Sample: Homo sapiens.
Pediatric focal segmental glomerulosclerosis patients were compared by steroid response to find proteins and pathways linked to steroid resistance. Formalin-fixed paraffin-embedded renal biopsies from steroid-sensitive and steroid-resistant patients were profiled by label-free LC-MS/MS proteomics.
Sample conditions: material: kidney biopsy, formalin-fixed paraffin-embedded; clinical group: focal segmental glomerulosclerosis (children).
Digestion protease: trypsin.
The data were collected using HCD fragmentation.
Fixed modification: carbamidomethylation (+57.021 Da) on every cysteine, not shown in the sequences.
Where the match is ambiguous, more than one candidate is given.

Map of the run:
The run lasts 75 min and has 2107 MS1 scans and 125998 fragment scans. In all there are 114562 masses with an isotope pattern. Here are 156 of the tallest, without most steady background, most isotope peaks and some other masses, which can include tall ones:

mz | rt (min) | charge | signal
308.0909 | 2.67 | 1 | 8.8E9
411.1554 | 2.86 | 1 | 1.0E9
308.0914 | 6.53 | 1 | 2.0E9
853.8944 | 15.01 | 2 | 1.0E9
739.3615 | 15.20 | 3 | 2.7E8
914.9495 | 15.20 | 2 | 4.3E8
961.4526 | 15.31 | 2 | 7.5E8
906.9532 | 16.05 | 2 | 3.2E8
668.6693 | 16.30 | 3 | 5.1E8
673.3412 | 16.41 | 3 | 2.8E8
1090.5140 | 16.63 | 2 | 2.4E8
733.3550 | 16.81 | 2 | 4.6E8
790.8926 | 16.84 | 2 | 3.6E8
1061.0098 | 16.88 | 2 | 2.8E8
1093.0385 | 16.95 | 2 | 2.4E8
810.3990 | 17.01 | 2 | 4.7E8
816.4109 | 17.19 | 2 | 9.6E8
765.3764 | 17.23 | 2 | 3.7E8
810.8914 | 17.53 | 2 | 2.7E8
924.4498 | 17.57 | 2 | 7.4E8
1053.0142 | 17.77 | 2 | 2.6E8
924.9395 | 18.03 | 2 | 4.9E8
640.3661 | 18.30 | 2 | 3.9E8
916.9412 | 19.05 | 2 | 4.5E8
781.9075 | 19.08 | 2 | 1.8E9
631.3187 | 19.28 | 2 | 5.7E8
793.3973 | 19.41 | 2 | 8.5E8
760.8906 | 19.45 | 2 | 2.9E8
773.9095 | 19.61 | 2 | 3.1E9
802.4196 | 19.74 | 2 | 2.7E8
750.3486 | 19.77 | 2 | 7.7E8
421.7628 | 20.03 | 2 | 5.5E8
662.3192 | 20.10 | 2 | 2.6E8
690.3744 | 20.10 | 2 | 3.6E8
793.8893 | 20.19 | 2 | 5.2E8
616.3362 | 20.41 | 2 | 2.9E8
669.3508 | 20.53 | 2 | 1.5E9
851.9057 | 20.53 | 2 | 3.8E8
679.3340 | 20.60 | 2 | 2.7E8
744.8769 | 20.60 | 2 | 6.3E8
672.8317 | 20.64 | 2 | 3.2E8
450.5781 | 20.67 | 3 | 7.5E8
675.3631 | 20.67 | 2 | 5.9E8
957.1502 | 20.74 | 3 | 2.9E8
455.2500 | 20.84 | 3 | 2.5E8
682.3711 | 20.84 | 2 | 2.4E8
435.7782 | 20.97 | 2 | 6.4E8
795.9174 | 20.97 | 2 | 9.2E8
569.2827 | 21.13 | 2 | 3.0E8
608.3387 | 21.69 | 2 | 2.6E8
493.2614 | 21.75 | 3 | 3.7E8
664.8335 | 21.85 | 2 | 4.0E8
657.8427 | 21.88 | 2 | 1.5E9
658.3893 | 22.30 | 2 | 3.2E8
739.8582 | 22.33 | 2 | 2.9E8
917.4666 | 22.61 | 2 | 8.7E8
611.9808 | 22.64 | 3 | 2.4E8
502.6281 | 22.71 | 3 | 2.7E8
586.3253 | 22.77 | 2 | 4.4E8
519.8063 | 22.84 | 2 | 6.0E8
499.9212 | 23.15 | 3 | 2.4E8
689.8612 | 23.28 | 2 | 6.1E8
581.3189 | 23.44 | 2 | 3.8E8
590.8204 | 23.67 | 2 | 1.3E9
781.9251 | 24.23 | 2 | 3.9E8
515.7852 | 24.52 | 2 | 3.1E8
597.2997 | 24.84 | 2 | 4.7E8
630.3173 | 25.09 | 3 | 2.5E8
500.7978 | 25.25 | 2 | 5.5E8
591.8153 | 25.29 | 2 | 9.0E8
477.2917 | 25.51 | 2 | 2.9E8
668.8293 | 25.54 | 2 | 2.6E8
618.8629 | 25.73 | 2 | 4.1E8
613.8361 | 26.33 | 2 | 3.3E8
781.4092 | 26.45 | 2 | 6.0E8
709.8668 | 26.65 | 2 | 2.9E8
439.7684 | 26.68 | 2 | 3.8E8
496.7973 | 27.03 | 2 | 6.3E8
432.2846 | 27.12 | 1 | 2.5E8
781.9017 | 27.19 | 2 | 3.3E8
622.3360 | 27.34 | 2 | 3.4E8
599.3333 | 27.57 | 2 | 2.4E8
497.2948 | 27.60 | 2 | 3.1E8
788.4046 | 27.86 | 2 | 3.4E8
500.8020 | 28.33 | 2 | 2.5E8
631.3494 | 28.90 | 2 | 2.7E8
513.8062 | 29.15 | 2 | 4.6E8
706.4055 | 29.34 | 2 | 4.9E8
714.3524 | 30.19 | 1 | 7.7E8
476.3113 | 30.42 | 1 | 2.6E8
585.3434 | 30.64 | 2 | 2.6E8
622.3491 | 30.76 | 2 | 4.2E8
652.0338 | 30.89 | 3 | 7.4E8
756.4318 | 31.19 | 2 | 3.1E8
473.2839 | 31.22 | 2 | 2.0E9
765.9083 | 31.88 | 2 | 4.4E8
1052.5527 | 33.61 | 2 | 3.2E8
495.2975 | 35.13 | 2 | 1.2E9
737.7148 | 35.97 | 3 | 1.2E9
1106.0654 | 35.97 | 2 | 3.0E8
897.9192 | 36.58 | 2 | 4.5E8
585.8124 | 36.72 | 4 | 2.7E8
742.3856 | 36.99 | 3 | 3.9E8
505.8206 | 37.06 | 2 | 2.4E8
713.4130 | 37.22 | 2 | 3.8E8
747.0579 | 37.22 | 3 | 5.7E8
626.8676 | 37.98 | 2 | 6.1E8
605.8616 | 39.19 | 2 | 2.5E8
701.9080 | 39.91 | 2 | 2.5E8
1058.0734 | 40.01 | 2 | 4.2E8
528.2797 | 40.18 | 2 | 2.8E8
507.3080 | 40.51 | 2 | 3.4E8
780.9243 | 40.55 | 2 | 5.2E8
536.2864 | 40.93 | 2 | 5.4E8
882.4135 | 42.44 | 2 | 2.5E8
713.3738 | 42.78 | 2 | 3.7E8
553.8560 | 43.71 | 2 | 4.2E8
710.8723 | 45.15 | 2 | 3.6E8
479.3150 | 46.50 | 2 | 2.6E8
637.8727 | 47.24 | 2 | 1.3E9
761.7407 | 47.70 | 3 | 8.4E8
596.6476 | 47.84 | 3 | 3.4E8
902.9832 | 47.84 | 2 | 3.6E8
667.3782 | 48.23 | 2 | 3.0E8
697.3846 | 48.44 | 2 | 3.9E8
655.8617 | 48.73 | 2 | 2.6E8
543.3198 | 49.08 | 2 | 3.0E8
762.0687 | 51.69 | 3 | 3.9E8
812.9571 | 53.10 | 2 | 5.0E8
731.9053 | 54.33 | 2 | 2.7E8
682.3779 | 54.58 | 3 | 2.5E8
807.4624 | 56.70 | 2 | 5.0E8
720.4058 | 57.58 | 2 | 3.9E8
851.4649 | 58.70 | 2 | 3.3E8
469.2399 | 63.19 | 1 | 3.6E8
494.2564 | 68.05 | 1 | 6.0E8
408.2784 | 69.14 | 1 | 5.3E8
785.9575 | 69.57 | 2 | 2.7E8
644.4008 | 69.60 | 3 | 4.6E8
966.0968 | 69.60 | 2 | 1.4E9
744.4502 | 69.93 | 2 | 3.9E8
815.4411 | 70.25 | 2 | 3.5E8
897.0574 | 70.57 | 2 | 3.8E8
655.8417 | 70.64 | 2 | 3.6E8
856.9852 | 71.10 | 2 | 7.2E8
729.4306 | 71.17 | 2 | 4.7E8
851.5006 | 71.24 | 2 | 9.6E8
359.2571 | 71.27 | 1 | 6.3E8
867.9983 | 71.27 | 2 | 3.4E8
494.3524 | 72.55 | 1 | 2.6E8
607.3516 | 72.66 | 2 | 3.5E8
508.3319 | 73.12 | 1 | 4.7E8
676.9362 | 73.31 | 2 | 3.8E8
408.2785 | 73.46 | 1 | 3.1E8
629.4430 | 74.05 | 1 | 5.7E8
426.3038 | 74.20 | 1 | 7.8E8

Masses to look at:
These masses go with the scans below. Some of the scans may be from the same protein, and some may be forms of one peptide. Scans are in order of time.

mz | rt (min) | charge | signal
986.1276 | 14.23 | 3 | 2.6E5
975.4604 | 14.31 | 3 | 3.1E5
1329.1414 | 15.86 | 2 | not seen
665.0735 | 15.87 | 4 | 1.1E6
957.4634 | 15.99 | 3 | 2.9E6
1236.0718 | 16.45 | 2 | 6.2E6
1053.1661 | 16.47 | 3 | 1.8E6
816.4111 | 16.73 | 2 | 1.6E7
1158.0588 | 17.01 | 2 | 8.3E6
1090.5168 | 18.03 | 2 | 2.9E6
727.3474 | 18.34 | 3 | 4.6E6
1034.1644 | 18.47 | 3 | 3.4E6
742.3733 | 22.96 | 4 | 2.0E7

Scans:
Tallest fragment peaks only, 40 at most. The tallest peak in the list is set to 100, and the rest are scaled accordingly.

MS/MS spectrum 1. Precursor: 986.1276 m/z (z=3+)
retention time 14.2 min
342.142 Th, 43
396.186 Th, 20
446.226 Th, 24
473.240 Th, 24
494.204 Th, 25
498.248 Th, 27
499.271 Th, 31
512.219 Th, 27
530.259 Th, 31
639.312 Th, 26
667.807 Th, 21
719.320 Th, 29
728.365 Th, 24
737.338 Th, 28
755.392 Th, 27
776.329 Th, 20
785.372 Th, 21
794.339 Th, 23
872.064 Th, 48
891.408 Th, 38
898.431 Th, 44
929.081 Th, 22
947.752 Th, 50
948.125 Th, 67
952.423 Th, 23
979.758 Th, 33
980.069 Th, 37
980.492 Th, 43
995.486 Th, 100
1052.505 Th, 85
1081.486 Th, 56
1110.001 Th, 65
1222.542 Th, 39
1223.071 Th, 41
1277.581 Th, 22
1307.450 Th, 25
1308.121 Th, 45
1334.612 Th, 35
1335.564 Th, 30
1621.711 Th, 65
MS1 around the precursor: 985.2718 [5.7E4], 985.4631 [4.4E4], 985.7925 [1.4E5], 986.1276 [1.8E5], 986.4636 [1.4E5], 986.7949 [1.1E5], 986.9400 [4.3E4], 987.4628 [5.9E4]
Proposed peptides:
  GGP[+15.9949]GGP[+15.9949]GPQGP[+15.9949]P[+15.9949]GKNGETGP[+15.9949]QGPP[+15.9949]GPTGPGGDK (35%)
  GGP[+15.9949]GGP[+15.9949]GP[+15.9949]QGP[+15.9949]P[+15.9949]GKNGETGPQGPP[+15.9949]GPTGPGGDK (5%)
From: Collagen alpha-1(III) chain (COL3A1, P02461), if the peptide is right
Ion assignments (top candidate):
473.240 y5
530.259 y6
728.365 y8
785.372 y9
898.431 y10
995.486 y11
498.248 y11++
1052.505 y12
1223.071 y26++
1308.121 y28++
342.142 b5
512.219 b7
794.339 b10
494.204 b7-H2O
719.320 b9-H2O
776.329 b10-H2O

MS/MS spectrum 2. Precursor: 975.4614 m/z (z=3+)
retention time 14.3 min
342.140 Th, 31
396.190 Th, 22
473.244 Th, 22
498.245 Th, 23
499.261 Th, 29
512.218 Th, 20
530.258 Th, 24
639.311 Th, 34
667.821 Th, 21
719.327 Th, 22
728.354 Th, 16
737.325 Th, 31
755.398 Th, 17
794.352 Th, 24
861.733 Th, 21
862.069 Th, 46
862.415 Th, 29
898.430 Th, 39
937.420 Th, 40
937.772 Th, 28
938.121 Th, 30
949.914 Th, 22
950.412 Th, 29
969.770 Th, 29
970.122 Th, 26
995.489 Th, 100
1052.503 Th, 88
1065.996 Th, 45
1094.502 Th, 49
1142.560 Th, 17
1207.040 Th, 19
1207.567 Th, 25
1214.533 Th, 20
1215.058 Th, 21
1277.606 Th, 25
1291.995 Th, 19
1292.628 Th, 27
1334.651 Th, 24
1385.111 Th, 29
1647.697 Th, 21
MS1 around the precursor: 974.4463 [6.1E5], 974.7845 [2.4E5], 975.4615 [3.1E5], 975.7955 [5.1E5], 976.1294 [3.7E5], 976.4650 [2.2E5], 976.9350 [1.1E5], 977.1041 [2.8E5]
Proposed peptides:
  GGP[+15.9949]GGP[+15.9949]GPQGPP[+15.9949]GKNGETGPQGPP[+15.9949]GPTGPGGDK (30%)
From: Collagen alpha-1(III) chain (COL3A1, P02461), if the peptide is right
Ion assignments:
473.244 y5
530.258 y6
728.354 y8
898.430 y10
995.489 y11
498.245 y11++
1052.503 y12
1277.606 y14
639.311 y14++
1334.651 y15
667.821 y15++
1065.996 y23++
1094.502 y24++
342.140 b5
512.218 b7
737.325 b9
794.352 b10
969.770 precursor-NH3+++
396.190 int. P[+15.9949]GPQ

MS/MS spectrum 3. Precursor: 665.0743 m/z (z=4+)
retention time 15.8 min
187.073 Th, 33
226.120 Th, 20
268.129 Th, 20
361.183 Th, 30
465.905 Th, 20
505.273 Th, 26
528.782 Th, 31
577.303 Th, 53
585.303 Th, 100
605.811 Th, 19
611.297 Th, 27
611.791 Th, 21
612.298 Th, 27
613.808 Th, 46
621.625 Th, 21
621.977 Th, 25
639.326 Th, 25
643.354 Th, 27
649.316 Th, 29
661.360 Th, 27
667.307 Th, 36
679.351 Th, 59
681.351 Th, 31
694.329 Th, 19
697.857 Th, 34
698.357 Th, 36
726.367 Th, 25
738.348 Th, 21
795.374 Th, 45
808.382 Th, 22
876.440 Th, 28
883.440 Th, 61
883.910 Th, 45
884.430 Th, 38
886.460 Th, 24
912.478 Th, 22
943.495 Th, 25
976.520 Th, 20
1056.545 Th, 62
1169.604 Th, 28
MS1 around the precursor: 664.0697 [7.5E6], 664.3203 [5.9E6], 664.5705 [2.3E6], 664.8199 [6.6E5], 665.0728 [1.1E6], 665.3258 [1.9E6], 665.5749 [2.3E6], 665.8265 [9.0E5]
Proposed peptides: no confident match

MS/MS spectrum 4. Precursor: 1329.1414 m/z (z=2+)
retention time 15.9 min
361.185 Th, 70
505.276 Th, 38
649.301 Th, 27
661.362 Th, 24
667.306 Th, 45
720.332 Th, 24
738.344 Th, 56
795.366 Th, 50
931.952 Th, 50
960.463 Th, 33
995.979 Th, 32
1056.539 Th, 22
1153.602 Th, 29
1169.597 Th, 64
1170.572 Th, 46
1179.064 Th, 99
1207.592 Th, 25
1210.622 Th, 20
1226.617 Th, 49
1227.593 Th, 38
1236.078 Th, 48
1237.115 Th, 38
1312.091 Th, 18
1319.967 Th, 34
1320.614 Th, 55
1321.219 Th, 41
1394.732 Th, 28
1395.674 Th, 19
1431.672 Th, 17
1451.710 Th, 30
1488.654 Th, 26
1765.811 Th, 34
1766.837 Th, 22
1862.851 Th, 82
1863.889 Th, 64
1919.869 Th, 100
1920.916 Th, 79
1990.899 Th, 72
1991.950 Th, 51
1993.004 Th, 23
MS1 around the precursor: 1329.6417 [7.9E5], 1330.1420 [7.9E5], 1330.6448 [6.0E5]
Proposed peptides: none found

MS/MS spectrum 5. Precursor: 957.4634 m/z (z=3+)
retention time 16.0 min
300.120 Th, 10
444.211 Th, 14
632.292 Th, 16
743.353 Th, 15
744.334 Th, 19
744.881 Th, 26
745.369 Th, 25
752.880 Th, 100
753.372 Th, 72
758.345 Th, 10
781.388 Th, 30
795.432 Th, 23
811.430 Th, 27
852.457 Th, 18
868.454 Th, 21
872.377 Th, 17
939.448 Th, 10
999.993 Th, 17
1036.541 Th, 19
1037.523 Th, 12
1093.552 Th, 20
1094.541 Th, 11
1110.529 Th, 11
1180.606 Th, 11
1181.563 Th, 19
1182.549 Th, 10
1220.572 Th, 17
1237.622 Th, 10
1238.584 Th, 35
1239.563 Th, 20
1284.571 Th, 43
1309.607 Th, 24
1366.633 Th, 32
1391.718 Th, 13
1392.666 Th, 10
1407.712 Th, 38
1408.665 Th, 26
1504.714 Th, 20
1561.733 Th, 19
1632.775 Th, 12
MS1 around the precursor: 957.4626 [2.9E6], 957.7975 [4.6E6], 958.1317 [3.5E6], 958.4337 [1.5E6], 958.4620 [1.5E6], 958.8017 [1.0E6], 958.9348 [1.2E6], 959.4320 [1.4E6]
Proposed peptides:
  GAP[+15.9949]GEKGEGGP[+15.9949]P[+15.9949]GVAGPP[+15.9949]GGSGPAGP[+15.9949]P[+15.9949]GPQGVK (15%)
  GAP[+15.9949]GEKGEGGP[+15.9949]P[+15.9949]GVAGPP[+15.9949]GGSGPAGPP[+15.9949]GP[+15.9949]QGVK (15%)
  GAP[+15.9949]GEKGEGGP[+15.9949]P[+15.9949]GVAGPP[+15.9949]GGSGP[+15.9949]AGPP[+15.9949]GPQGVK (5%)
From: Collagen alpha-1(III) chain (COL3A1, P02461), if the peptide is right
Ion assignments (top candidate):
811.430 y8
868.454 y9
1036.541 y11
1093.552 y12
1180.606 y13
1237.622 y14
1407.712 y16
1504.714 y17
752.880 y17++
1561.733 y18
781.388 y18++
1632.775 y19
1238.584 b14
1309.607 b15
1366.633 b16
1220.572 b29++
1284.571 b30++
300.120 int. P[+15.9949]GE
444.211 int. EKGE

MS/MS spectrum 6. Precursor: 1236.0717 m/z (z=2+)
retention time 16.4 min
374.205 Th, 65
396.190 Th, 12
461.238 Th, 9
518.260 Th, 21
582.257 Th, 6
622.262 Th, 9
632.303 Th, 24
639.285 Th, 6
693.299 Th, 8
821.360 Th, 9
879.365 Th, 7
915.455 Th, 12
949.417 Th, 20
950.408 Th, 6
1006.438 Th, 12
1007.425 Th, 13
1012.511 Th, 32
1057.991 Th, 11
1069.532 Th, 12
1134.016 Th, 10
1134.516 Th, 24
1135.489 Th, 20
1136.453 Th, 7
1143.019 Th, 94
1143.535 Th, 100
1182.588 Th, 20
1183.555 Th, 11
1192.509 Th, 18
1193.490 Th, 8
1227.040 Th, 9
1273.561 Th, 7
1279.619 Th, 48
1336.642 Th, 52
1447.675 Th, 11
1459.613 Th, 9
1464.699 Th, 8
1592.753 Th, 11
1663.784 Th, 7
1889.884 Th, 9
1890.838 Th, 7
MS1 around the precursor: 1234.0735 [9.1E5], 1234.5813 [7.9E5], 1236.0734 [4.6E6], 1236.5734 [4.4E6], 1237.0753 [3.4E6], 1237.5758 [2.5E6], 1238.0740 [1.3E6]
Proposed peptides:
  GEP[+15.9949]GP[+15.9949]QGH[+15.9949]AGAQGPP[+15.9949]GPP[+15.9949]GINGSP[+15.9949]GGK (40%)
From: Collagen alpha-1(III) chain (COL3A1, P02461), if the peptide is right
Ion assignments:
374.205 y4
461.238 y5
518.260 y6
632.303 y7
915.455 y10
1012.511 y11
1069.532 y12
1182.588 y13
1279.619 y14
1336.642 y15
1464.699 y16
1592.753 y18
1663.784 y19
1057.991 y23++
1143.019 y25++
879.365 b9
1007.425 b11
1135.489 b12
1192.509 b13
1459.613 b16
1134.516 b25++
1447.675 y16-NH3
1134.016 y25-H2O++
693.299 b15-NH3++
1227.040 precursor-H2O++
396.190 int. QGPP[+15.9949]
622.262 int. P[+15.9949]GP[+15.9949]QGH[+15.9949]

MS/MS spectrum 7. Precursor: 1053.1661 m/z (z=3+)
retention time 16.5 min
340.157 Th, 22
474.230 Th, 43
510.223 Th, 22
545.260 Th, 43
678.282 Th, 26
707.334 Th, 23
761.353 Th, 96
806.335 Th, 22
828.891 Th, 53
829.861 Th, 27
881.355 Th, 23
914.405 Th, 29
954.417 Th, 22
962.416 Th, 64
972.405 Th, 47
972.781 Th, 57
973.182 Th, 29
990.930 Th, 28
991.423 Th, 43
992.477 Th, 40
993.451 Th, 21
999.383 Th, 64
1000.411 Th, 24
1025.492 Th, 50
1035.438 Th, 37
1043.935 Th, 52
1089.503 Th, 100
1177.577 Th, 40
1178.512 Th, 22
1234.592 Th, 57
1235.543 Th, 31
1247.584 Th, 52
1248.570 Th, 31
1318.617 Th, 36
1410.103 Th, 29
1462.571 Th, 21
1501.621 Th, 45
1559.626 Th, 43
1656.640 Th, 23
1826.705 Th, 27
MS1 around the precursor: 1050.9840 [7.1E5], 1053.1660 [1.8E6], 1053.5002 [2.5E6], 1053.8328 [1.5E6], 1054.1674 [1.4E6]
Proposed peptides:
  GGAGPP[+15.9949]GPEGGKGAAGPP[+15.9949]GPP[+15.9949]GAAGTP[+15.9949]GLQGM[+15.9949]P[+15.9949]GER (35%)
From: Collagen alpha-1(III) chain (COL3A1, P02461), if the peptide is right
Ion assignments:
474.230 y4
678.282 y6
806.335 y7
1089.503 y10
545.260 y10++
1247.584 y12
1318.617 y13
828.891 y17++
340.157 b5
510.223 b7
1177.577 b15
1234.592 b16

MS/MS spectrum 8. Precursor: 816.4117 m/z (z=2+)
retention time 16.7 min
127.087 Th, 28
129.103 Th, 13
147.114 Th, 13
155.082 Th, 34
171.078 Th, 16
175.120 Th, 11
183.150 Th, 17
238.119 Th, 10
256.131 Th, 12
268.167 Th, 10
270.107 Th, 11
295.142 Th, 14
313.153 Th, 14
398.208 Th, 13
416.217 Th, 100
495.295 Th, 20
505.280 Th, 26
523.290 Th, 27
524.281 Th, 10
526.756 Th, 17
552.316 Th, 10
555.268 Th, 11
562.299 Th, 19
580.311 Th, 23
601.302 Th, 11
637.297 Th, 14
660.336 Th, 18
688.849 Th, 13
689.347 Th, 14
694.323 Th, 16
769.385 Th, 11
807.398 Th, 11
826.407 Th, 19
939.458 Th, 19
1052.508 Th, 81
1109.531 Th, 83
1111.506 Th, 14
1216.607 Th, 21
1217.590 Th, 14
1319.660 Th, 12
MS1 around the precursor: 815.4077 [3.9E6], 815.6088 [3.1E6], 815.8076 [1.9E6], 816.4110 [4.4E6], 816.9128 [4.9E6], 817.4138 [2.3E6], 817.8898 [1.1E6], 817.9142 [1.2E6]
Proposed peptides:
  GPTGPIGP[+15.9949]P[+15.9949]GPAGQPGDK (90%)
From: Collagen alpha-1(III) chain (COL3A1, P02461)
Ion assignments:
147.114 y1
416.217 y4
601.302 y6
769.385 y8
826.407 y9
939.458 y10
1052.508 y11
526.756 y11++
1109.531 y12
555.268 y12++
1319.660 y14
660.336 y14++
688.849 y15++
155.082 b2
256.131 b3
313.153 b4
523.290 b6
580.311 b7
1216.607 b14
129.103 y1-H2O
398.208 y4-H2O
238.119 b3-H2O
295.142 b4-H2O
505.280 b6-H2O
562.299 b7-H2O
127.087 a2
495.295 a6
552.316 a7
807.398 precursor-H2O++
171.078 int. GP[+15.9949]
268.167 int. GPI
689.347 y15++ isotope

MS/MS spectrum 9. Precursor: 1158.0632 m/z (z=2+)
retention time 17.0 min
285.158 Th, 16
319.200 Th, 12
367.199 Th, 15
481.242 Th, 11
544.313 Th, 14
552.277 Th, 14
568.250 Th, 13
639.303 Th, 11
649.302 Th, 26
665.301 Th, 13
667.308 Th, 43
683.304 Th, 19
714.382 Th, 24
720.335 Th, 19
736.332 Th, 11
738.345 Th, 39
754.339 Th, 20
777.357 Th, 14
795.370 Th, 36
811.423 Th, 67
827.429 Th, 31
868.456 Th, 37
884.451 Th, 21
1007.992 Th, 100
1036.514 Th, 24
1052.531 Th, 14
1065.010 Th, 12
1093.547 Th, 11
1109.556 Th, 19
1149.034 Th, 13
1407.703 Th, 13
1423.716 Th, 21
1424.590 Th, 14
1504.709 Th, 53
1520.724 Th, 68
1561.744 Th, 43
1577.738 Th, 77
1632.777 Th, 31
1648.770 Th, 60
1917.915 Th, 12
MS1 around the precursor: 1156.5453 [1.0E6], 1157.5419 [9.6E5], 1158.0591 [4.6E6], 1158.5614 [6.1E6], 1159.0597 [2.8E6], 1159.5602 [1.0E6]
Proposed peptides:
  GEGGPP[+15.9949]GVAGPP[+15.9949]GGSGP[+15.9949]AGPP[+15.9949]GP[+15.9949]QGVK (25%)
  GEGGPP[+15.9949]GVAGPP[+15.9949]GGSGPAGP[+15.9949]P[+15.9949]GP[+15.9949]QGVK (25%)
  GEGGPP[+15.9949]GVAGP[+15.9949]PGGSGP[+15.9949]AGPP[+15.9949]GP[+15.9949]QGVK (10%)
  GEGGPP[+15.9949]GVAGP[+15.9949]PGGSGPAGP[+15.9949]P[+15.9949]GP[+15.9949]QGVK (10%)
From: Collagen alpha-1(III) chain (COL3A1, P02461), if the peptide is right
Ion assignments (top candidate):
544.313 y5
714.382 y7
811.423 y8
868.456 y9
1052.531 y11
1109.556 y12
1520.724 y17
1577.738 y18
1648.770 y19
1917.915 y22
1007.992 y23++
1036.514 y24++
1065.010 y25++
667.308 b8
738.345 b9
795.370 b10
649.302 b8-H2O
720.335 b9-H2O
777.357 b10-H2O
1149.034 precursor-H2O++
367.199 int. PP[+15.9949]GV

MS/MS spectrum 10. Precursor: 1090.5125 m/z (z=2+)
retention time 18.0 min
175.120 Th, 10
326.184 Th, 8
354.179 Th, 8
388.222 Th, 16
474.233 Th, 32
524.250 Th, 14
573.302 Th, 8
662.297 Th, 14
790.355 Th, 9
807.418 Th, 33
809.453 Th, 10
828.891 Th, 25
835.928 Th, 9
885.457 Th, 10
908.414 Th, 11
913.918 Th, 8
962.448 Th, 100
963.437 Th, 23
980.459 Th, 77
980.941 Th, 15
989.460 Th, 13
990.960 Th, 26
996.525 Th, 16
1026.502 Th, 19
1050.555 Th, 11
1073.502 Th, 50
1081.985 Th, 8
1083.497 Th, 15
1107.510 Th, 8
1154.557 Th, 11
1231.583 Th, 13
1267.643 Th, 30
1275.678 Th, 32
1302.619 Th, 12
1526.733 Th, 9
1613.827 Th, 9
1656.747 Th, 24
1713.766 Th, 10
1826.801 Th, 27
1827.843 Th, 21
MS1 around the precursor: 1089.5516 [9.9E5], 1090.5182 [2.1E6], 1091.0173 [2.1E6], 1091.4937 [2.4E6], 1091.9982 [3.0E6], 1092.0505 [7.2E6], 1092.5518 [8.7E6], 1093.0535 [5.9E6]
Proposed peptides:
  GAAGPP[+15.9949]GP[+15.9949]P[+15.9949]GAAGTP[+15.9949]GLQGMP[+15.9949]GER (75%)
From: Collagen alpha-1(III) chain (COL3A1, P02461), if the peptide is right
Ion assignments:
175.120 y1
474.233 y4
662.297 y6
790.355 y7
1073.502 y10
1231.583 y12
1302.619 y13
828.891 y17++
913.918 y19++
962.448 y20++
990.960 y21++
354.179 b5
524.250 b7
1107.510 b14
326.184 a5
1081.985 precursor-NH3++

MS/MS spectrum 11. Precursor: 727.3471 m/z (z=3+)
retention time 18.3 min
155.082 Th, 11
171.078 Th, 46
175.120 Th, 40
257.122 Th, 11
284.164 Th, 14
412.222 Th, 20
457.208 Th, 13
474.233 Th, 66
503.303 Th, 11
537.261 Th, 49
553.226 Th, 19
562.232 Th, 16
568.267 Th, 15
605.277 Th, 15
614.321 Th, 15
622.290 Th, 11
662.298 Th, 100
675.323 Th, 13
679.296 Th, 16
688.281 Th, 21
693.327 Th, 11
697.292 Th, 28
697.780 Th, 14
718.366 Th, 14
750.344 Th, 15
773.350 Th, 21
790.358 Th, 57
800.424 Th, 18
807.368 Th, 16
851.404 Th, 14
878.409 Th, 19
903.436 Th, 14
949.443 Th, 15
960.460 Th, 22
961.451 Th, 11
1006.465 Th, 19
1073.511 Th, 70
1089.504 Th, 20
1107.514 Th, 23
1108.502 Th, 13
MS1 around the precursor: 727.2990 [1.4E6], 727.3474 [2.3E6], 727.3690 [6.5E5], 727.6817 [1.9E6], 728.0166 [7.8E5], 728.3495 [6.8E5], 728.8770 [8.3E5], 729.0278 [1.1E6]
Proposed peptides:
  GAAGPP[+15.9949]GP[+15.9949]P[+15.9949]GAAGTP[+15.9949]GLQGMP[+15.9949]GER (35%)
  GAAGP[+15.9949]P[+15.9949]GPP[+15.9949]GAAGTP[+15.9949]GLQGMP[+15.9949]GER (35%)
From: Collagen alpha-1(III) chain (COL3A1, P02461), if the peptide is right
Ion assignments (top candidate):
175.120 y1
474.233 y4
605.277 y5
662.298 y6
790.358 y7
903.436 y8
960.460 y9
1073.511 y10
537.261 y10++
257.122 b4
750.344 b9
807.368 b10
878.409 b11
949.443 b12
1006.465 b13
1107.514 b14
457.208 y4-NH3
1089.504 b14-H2O
155.082 int. GP
171.078 int. P[+15.9949]G
284.164 int. P[+15.9949]GL
412.222 int. P[+15.9949]GLQ

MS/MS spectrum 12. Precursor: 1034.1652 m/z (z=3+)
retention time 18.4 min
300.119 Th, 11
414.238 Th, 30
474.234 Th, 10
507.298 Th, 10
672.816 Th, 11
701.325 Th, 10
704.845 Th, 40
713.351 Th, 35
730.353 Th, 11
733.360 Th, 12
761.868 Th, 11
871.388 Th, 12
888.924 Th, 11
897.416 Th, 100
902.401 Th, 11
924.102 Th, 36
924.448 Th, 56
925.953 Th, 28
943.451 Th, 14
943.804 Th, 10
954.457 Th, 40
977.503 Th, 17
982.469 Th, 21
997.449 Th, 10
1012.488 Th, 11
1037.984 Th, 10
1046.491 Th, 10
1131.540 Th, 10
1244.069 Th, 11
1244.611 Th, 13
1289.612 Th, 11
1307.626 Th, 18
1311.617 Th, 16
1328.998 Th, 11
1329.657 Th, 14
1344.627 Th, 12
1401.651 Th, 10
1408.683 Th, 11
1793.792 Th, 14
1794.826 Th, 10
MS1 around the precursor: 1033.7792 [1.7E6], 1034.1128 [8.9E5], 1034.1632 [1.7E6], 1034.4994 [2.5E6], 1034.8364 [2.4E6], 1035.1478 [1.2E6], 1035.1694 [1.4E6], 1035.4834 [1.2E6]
Proposed peptides:
  GDTGP[+15.9949]P[+15.9949]GPQGLQGLP[+15.9949]GTGGPP[+15.9949]GENGKP[+15.9949]GEP[+15.9949]GPK (15%)
  GDTGPP[+15.9949]GP[+15.9949]QGLQGLP[+15.9949]GTGGPP[+15.9949]GENGKP[+15.9949]GEP[+15.9949]GPK (15%)
From: Collagen alpha-1(III) chain (COL3A1, P02461), if the peptide is right
Ion assignments (top candidate):
414.238 y4
713.351 y7
1012.488 y10
1311.617 y13
1408.683 y14
704.845 y14++
733.360 y15++
761.868 y16++
897.416 y19++
982.469 y21++
1046.491 y22++
1131.540 y24++
1307.626 b14
1037.984 y22-NH3++
1289.612 b14-H2O
300.119 int. P[+15.9949]GE

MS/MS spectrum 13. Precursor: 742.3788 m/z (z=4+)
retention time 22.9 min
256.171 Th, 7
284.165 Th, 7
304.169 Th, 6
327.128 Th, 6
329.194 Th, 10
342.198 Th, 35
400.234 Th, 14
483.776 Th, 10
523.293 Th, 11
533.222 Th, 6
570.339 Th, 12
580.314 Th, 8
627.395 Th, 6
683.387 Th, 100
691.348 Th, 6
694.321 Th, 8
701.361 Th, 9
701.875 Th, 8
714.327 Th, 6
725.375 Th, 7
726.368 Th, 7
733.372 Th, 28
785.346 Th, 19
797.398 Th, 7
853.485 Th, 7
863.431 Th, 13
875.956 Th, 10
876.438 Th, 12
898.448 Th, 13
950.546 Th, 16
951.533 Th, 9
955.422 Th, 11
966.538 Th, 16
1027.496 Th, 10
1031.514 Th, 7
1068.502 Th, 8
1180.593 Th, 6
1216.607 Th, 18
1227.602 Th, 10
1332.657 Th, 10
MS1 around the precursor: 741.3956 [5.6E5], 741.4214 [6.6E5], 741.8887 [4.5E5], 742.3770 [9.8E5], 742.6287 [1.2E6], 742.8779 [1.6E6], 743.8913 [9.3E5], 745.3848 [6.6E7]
Proposed peptides:
  GPTGPIGP[+15.9949]P[+15.9949]GPAGQP[+15.9949]GDKGEGGAP[+15.9949]GLP[+15.9949]GIAGPR (30%)
  GPTGPIGPP[+15.9949]GP[+15.9949]AGQP[+15.9949]GDKGEGGAP[+15.9949]GLP[+15.9949]GIAGPR (5%)
From: Collagen alpha-1(III) chain (COL3A1, P02461), if the peptide is right
Ion assignments (top candidate):
329.194 y3
400.234 y4
570.339 y6
683.387 y7
342.198 y7++
853.485 y9
966.538 y10
483.776 y10++
875.956 y19++
523.293 b6
580.314 b7
863.431 b10
1031.514 b12
1216.607 b14
1227.602 b28++

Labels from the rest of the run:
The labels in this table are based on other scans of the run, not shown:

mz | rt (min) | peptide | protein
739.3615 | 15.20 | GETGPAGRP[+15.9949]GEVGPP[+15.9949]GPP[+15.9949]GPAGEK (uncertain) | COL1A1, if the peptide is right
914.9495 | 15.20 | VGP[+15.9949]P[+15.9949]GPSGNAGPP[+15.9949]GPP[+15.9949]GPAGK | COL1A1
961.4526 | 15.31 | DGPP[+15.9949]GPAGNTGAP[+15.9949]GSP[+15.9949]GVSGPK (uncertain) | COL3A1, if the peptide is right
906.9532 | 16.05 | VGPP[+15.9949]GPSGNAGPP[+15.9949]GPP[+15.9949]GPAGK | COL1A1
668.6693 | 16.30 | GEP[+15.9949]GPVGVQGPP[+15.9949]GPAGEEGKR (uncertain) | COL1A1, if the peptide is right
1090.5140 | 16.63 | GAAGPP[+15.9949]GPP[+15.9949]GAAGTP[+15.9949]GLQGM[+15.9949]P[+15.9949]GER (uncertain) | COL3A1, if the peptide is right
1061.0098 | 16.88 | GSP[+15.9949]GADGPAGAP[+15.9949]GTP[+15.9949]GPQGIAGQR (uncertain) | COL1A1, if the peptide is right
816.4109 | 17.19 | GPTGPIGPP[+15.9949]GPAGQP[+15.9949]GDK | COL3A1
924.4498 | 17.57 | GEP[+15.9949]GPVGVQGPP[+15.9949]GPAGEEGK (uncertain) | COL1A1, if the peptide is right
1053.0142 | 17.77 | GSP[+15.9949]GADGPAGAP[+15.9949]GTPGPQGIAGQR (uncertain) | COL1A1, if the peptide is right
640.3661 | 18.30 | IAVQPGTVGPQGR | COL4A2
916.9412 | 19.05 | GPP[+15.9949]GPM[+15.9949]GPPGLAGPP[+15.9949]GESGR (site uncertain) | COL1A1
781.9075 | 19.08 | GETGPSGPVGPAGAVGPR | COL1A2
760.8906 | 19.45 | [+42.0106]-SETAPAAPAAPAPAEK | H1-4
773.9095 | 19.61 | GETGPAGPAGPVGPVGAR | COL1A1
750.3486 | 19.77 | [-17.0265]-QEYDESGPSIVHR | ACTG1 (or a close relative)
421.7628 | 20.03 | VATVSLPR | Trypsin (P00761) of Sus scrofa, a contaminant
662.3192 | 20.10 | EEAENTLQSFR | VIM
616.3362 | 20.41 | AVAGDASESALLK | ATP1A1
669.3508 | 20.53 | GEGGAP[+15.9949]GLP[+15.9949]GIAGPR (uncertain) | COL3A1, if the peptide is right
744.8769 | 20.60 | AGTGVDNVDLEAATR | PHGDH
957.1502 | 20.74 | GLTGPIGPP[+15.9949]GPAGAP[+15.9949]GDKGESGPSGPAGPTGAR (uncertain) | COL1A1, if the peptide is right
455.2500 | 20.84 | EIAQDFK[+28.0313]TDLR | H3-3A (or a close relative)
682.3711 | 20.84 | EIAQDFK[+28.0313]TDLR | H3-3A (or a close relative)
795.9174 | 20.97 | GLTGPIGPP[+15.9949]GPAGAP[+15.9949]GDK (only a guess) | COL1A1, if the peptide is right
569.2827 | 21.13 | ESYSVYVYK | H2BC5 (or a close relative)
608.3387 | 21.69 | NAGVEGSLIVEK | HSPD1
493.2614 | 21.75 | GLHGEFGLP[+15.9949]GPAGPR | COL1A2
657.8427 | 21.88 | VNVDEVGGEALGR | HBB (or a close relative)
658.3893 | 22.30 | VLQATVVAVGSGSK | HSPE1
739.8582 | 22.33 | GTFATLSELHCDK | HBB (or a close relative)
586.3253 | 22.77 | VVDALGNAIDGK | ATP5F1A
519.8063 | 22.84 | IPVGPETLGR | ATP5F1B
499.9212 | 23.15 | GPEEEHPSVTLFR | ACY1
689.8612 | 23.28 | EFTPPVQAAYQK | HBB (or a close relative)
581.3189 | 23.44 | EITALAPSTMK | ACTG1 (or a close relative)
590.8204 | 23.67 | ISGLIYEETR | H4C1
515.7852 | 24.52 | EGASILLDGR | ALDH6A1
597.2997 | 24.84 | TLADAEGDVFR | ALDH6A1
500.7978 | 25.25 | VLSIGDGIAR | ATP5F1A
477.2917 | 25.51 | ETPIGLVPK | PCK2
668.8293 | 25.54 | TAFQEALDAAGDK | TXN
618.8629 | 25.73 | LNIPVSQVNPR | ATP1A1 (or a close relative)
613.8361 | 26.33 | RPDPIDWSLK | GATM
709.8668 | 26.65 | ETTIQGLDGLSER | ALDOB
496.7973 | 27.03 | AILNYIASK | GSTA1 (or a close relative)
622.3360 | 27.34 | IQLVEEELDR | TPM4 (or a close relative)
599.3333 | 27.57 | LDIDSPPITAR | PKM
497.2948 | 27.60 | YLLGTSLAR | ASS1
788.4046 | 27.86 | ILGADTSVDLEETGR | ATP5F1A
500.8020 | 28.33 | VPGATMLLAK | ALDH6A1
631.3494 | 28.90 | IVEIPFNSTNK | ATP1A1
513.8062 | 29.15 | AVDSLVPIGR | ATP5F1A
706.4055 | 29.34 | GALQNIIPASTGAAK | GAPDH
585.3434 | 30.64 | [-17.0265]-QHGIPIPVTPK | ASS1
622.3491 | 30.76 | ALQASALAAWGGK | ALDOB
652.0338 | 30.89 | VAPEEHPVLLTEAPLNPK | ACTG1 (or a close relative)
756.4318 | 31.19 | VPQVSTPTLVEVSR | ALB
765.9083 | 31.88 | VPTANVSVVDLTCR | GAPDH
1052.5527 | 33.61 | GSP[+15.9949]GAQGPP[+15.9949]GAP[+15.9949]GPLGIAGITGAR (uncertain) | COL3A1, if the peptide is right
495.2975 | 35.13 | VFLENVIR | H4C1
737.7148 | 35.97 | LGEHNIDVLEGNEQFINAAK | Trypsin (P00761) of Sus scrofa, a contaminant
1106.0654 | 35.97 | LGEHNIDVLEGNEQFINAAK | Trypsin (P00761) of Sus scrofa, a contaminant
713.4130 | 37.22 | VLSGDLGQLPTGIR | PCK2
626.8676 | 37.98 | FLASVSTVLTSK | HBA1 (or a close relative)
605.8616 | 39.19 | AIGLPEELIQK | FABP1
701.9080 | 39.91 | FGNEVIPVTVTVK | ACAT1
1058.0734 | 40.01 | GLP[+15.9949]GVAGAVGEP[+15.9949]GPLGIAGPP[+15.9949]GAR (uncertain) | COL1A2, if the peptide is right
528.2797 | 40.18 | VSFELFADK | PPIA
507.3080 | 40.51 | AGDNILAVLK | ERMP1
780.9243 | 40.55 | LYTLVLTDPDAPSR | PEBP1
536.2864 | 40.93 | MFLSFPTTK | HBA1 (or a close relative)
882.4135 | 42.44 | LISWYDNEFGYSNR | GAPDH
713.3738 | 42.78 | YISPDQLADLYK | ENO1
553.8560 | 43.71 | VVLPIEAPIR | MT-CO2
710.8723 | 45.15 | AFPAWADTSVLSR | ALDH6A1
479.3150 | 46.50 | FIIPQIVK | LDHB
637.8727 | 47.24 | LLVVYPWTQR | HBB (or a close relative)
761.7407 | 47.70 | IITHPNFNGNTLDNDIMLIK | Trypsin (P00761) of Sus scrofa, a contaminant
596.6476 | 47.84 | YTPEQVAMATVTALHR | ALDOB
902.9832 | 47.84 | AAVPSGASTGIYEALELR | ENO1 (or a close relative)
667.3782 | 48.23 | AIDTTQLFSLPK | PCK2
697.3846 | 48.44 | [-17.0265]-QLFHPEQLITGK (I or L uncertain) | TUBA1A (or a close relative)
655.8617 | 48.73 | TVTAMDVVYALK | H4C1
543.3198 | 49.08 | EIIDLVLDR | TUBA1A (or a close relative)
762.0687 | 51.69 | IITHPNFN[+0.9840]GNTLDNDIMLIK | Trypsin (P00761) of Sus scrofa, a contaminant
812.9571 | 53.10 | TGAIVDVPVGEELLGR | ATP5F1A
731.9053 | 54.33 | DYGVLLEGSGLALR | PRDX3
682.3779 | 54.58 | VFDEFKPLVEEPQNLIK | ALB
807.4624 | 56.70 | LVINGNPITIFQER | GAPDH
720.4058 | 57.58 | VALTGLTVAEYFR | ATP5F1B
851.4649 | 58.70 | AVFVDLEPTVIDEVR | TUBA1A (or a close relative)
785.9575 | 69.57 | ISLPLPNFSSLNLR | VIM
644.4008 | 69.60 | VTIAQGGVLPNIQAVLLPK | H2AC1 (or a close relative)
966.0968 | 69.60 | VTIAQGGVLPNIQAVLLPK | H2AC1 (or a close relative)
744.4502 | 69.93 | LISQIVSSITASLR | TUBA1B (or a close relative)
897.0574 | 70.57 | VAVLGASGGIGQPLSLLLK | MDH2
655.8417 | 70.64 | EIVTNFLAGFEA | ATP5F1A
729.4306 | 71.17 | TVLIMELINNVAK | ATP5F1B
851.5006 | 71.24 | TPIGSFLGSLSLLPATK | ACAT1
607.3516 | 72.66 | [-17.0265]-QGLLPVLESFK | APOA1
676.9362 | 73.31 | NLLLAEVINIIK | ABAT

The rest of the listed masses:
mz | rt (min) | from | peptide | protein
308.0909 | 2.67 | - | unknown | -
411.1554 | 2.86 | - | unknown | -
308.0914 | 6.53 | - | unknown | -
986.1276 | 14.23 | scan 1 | GGP[+15.9949]GGP[+15.9949]GPQGP[+15.9949]P[+15.9949]GKNGETGP[+15.9949]QGPP[+15.9949]GPTGPGGDK (only a guess) | COL3A1, if the peptide is right
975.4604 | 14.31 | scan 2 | GGP[+15.9949]GGP[+15.9949]GPQGPP[+15.9949]GKNGETGPQGPP[+15.9949]GPTGPGGDK (only a guess) | COL3A1, if the peptide is right
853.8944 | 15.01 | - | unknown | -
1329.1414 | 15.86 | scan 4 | unknown | -
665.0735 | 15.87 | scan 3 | unknown | -
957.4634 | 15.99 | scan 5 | GAP[+15.9949]GEKGEGGP[+15.9949]P[+15.9949]GVAGPP[+15.9949]GGSGPAGP[+15.9949]P[+15.9949]GPQGVK (only a guess) | COL3A1, if the peptide is right
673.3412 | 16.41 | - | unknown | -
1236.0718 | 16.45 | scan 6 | GEP[+15.9949]GP[+15.9949]QGH[+15.9949]AGAQGPP[+15.9949]GPP[+15.9949]GINGSP[+15.9949]GGK (only a guess) | COL3A1, if the peptide is right
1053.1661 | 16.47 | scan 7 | GGAGPP[+15.9949]GPEGGKGAAGPP[+15.9949]GPP[+15.9949]GAAGTP[+15.9949]GLQGM[+15.9949]P[+15.9949]GER (only a guess) | COL3A1, if the peptide is right
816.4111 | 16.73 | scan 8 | GPTGPIGP[+15.9949]P[+15.9949]GPAGQPGDK | COL3A1
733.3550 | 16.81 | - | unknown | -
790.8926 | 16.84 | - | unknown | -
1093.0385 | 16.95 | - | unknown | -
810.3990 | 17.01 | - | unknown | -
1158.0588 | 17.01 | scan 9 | GEGGPP[+15.9949]GVAGPP[+15.9949]GGSGP[+15.9949]AGPP[+15.9949]GP[+15.9949]QGVK (only a guess) | COL3A1, if the peptide is right
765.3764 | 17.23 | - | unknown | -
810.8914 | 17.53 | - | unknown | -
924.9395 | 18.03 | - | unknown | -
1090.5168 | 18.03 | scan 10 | GAAGPP[+15.9949]GP[+15.9949]P[+15.9949]GAAGTP[+15.9949]GLQGMP[+15.9949]GER (uncertain) | COL3A1, if the peptide is right
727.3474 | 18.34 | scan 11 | GAAGPP[+15.9949]GP[+15.9949]P[+15.9949]GAAGTP[+15.9949]GLQGMP[+15.9949]GER (only a guess) | COL3A1, if the peptide is right
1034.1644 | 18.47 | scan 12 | GDTGP[+15.9949]P[+15.9949]GPQGLQGLP[+15.9949]GTGGPP[+15.9949]GENGKP[+15.9949]GEP[+15.9949]GPK (only a guess) | COL3A1, if the peptide is right
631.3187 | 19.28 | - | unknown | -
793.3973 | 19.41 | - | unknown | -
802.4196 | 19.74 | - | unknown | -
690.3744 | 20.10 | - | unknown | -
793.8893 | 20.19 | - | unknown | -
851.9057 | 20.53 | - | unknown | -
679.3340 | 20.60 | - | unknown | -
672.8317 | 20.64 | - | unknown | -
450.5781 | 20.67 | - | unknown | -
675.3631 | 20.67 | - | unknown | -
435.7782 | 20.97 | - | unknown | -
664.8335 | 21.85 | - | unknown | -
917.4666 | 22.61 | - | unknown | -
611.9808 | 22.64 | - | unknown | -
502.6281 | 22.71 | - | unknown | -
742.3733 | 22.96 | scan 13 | GPTGPIGP[+15.9949]P[+15.9949]GPAGQP[+15.9949]GDKGEGGAP[+15.9949]GLP[+15.9949]GIAGPR (only a guess) | COL3A1, if the peptide is right
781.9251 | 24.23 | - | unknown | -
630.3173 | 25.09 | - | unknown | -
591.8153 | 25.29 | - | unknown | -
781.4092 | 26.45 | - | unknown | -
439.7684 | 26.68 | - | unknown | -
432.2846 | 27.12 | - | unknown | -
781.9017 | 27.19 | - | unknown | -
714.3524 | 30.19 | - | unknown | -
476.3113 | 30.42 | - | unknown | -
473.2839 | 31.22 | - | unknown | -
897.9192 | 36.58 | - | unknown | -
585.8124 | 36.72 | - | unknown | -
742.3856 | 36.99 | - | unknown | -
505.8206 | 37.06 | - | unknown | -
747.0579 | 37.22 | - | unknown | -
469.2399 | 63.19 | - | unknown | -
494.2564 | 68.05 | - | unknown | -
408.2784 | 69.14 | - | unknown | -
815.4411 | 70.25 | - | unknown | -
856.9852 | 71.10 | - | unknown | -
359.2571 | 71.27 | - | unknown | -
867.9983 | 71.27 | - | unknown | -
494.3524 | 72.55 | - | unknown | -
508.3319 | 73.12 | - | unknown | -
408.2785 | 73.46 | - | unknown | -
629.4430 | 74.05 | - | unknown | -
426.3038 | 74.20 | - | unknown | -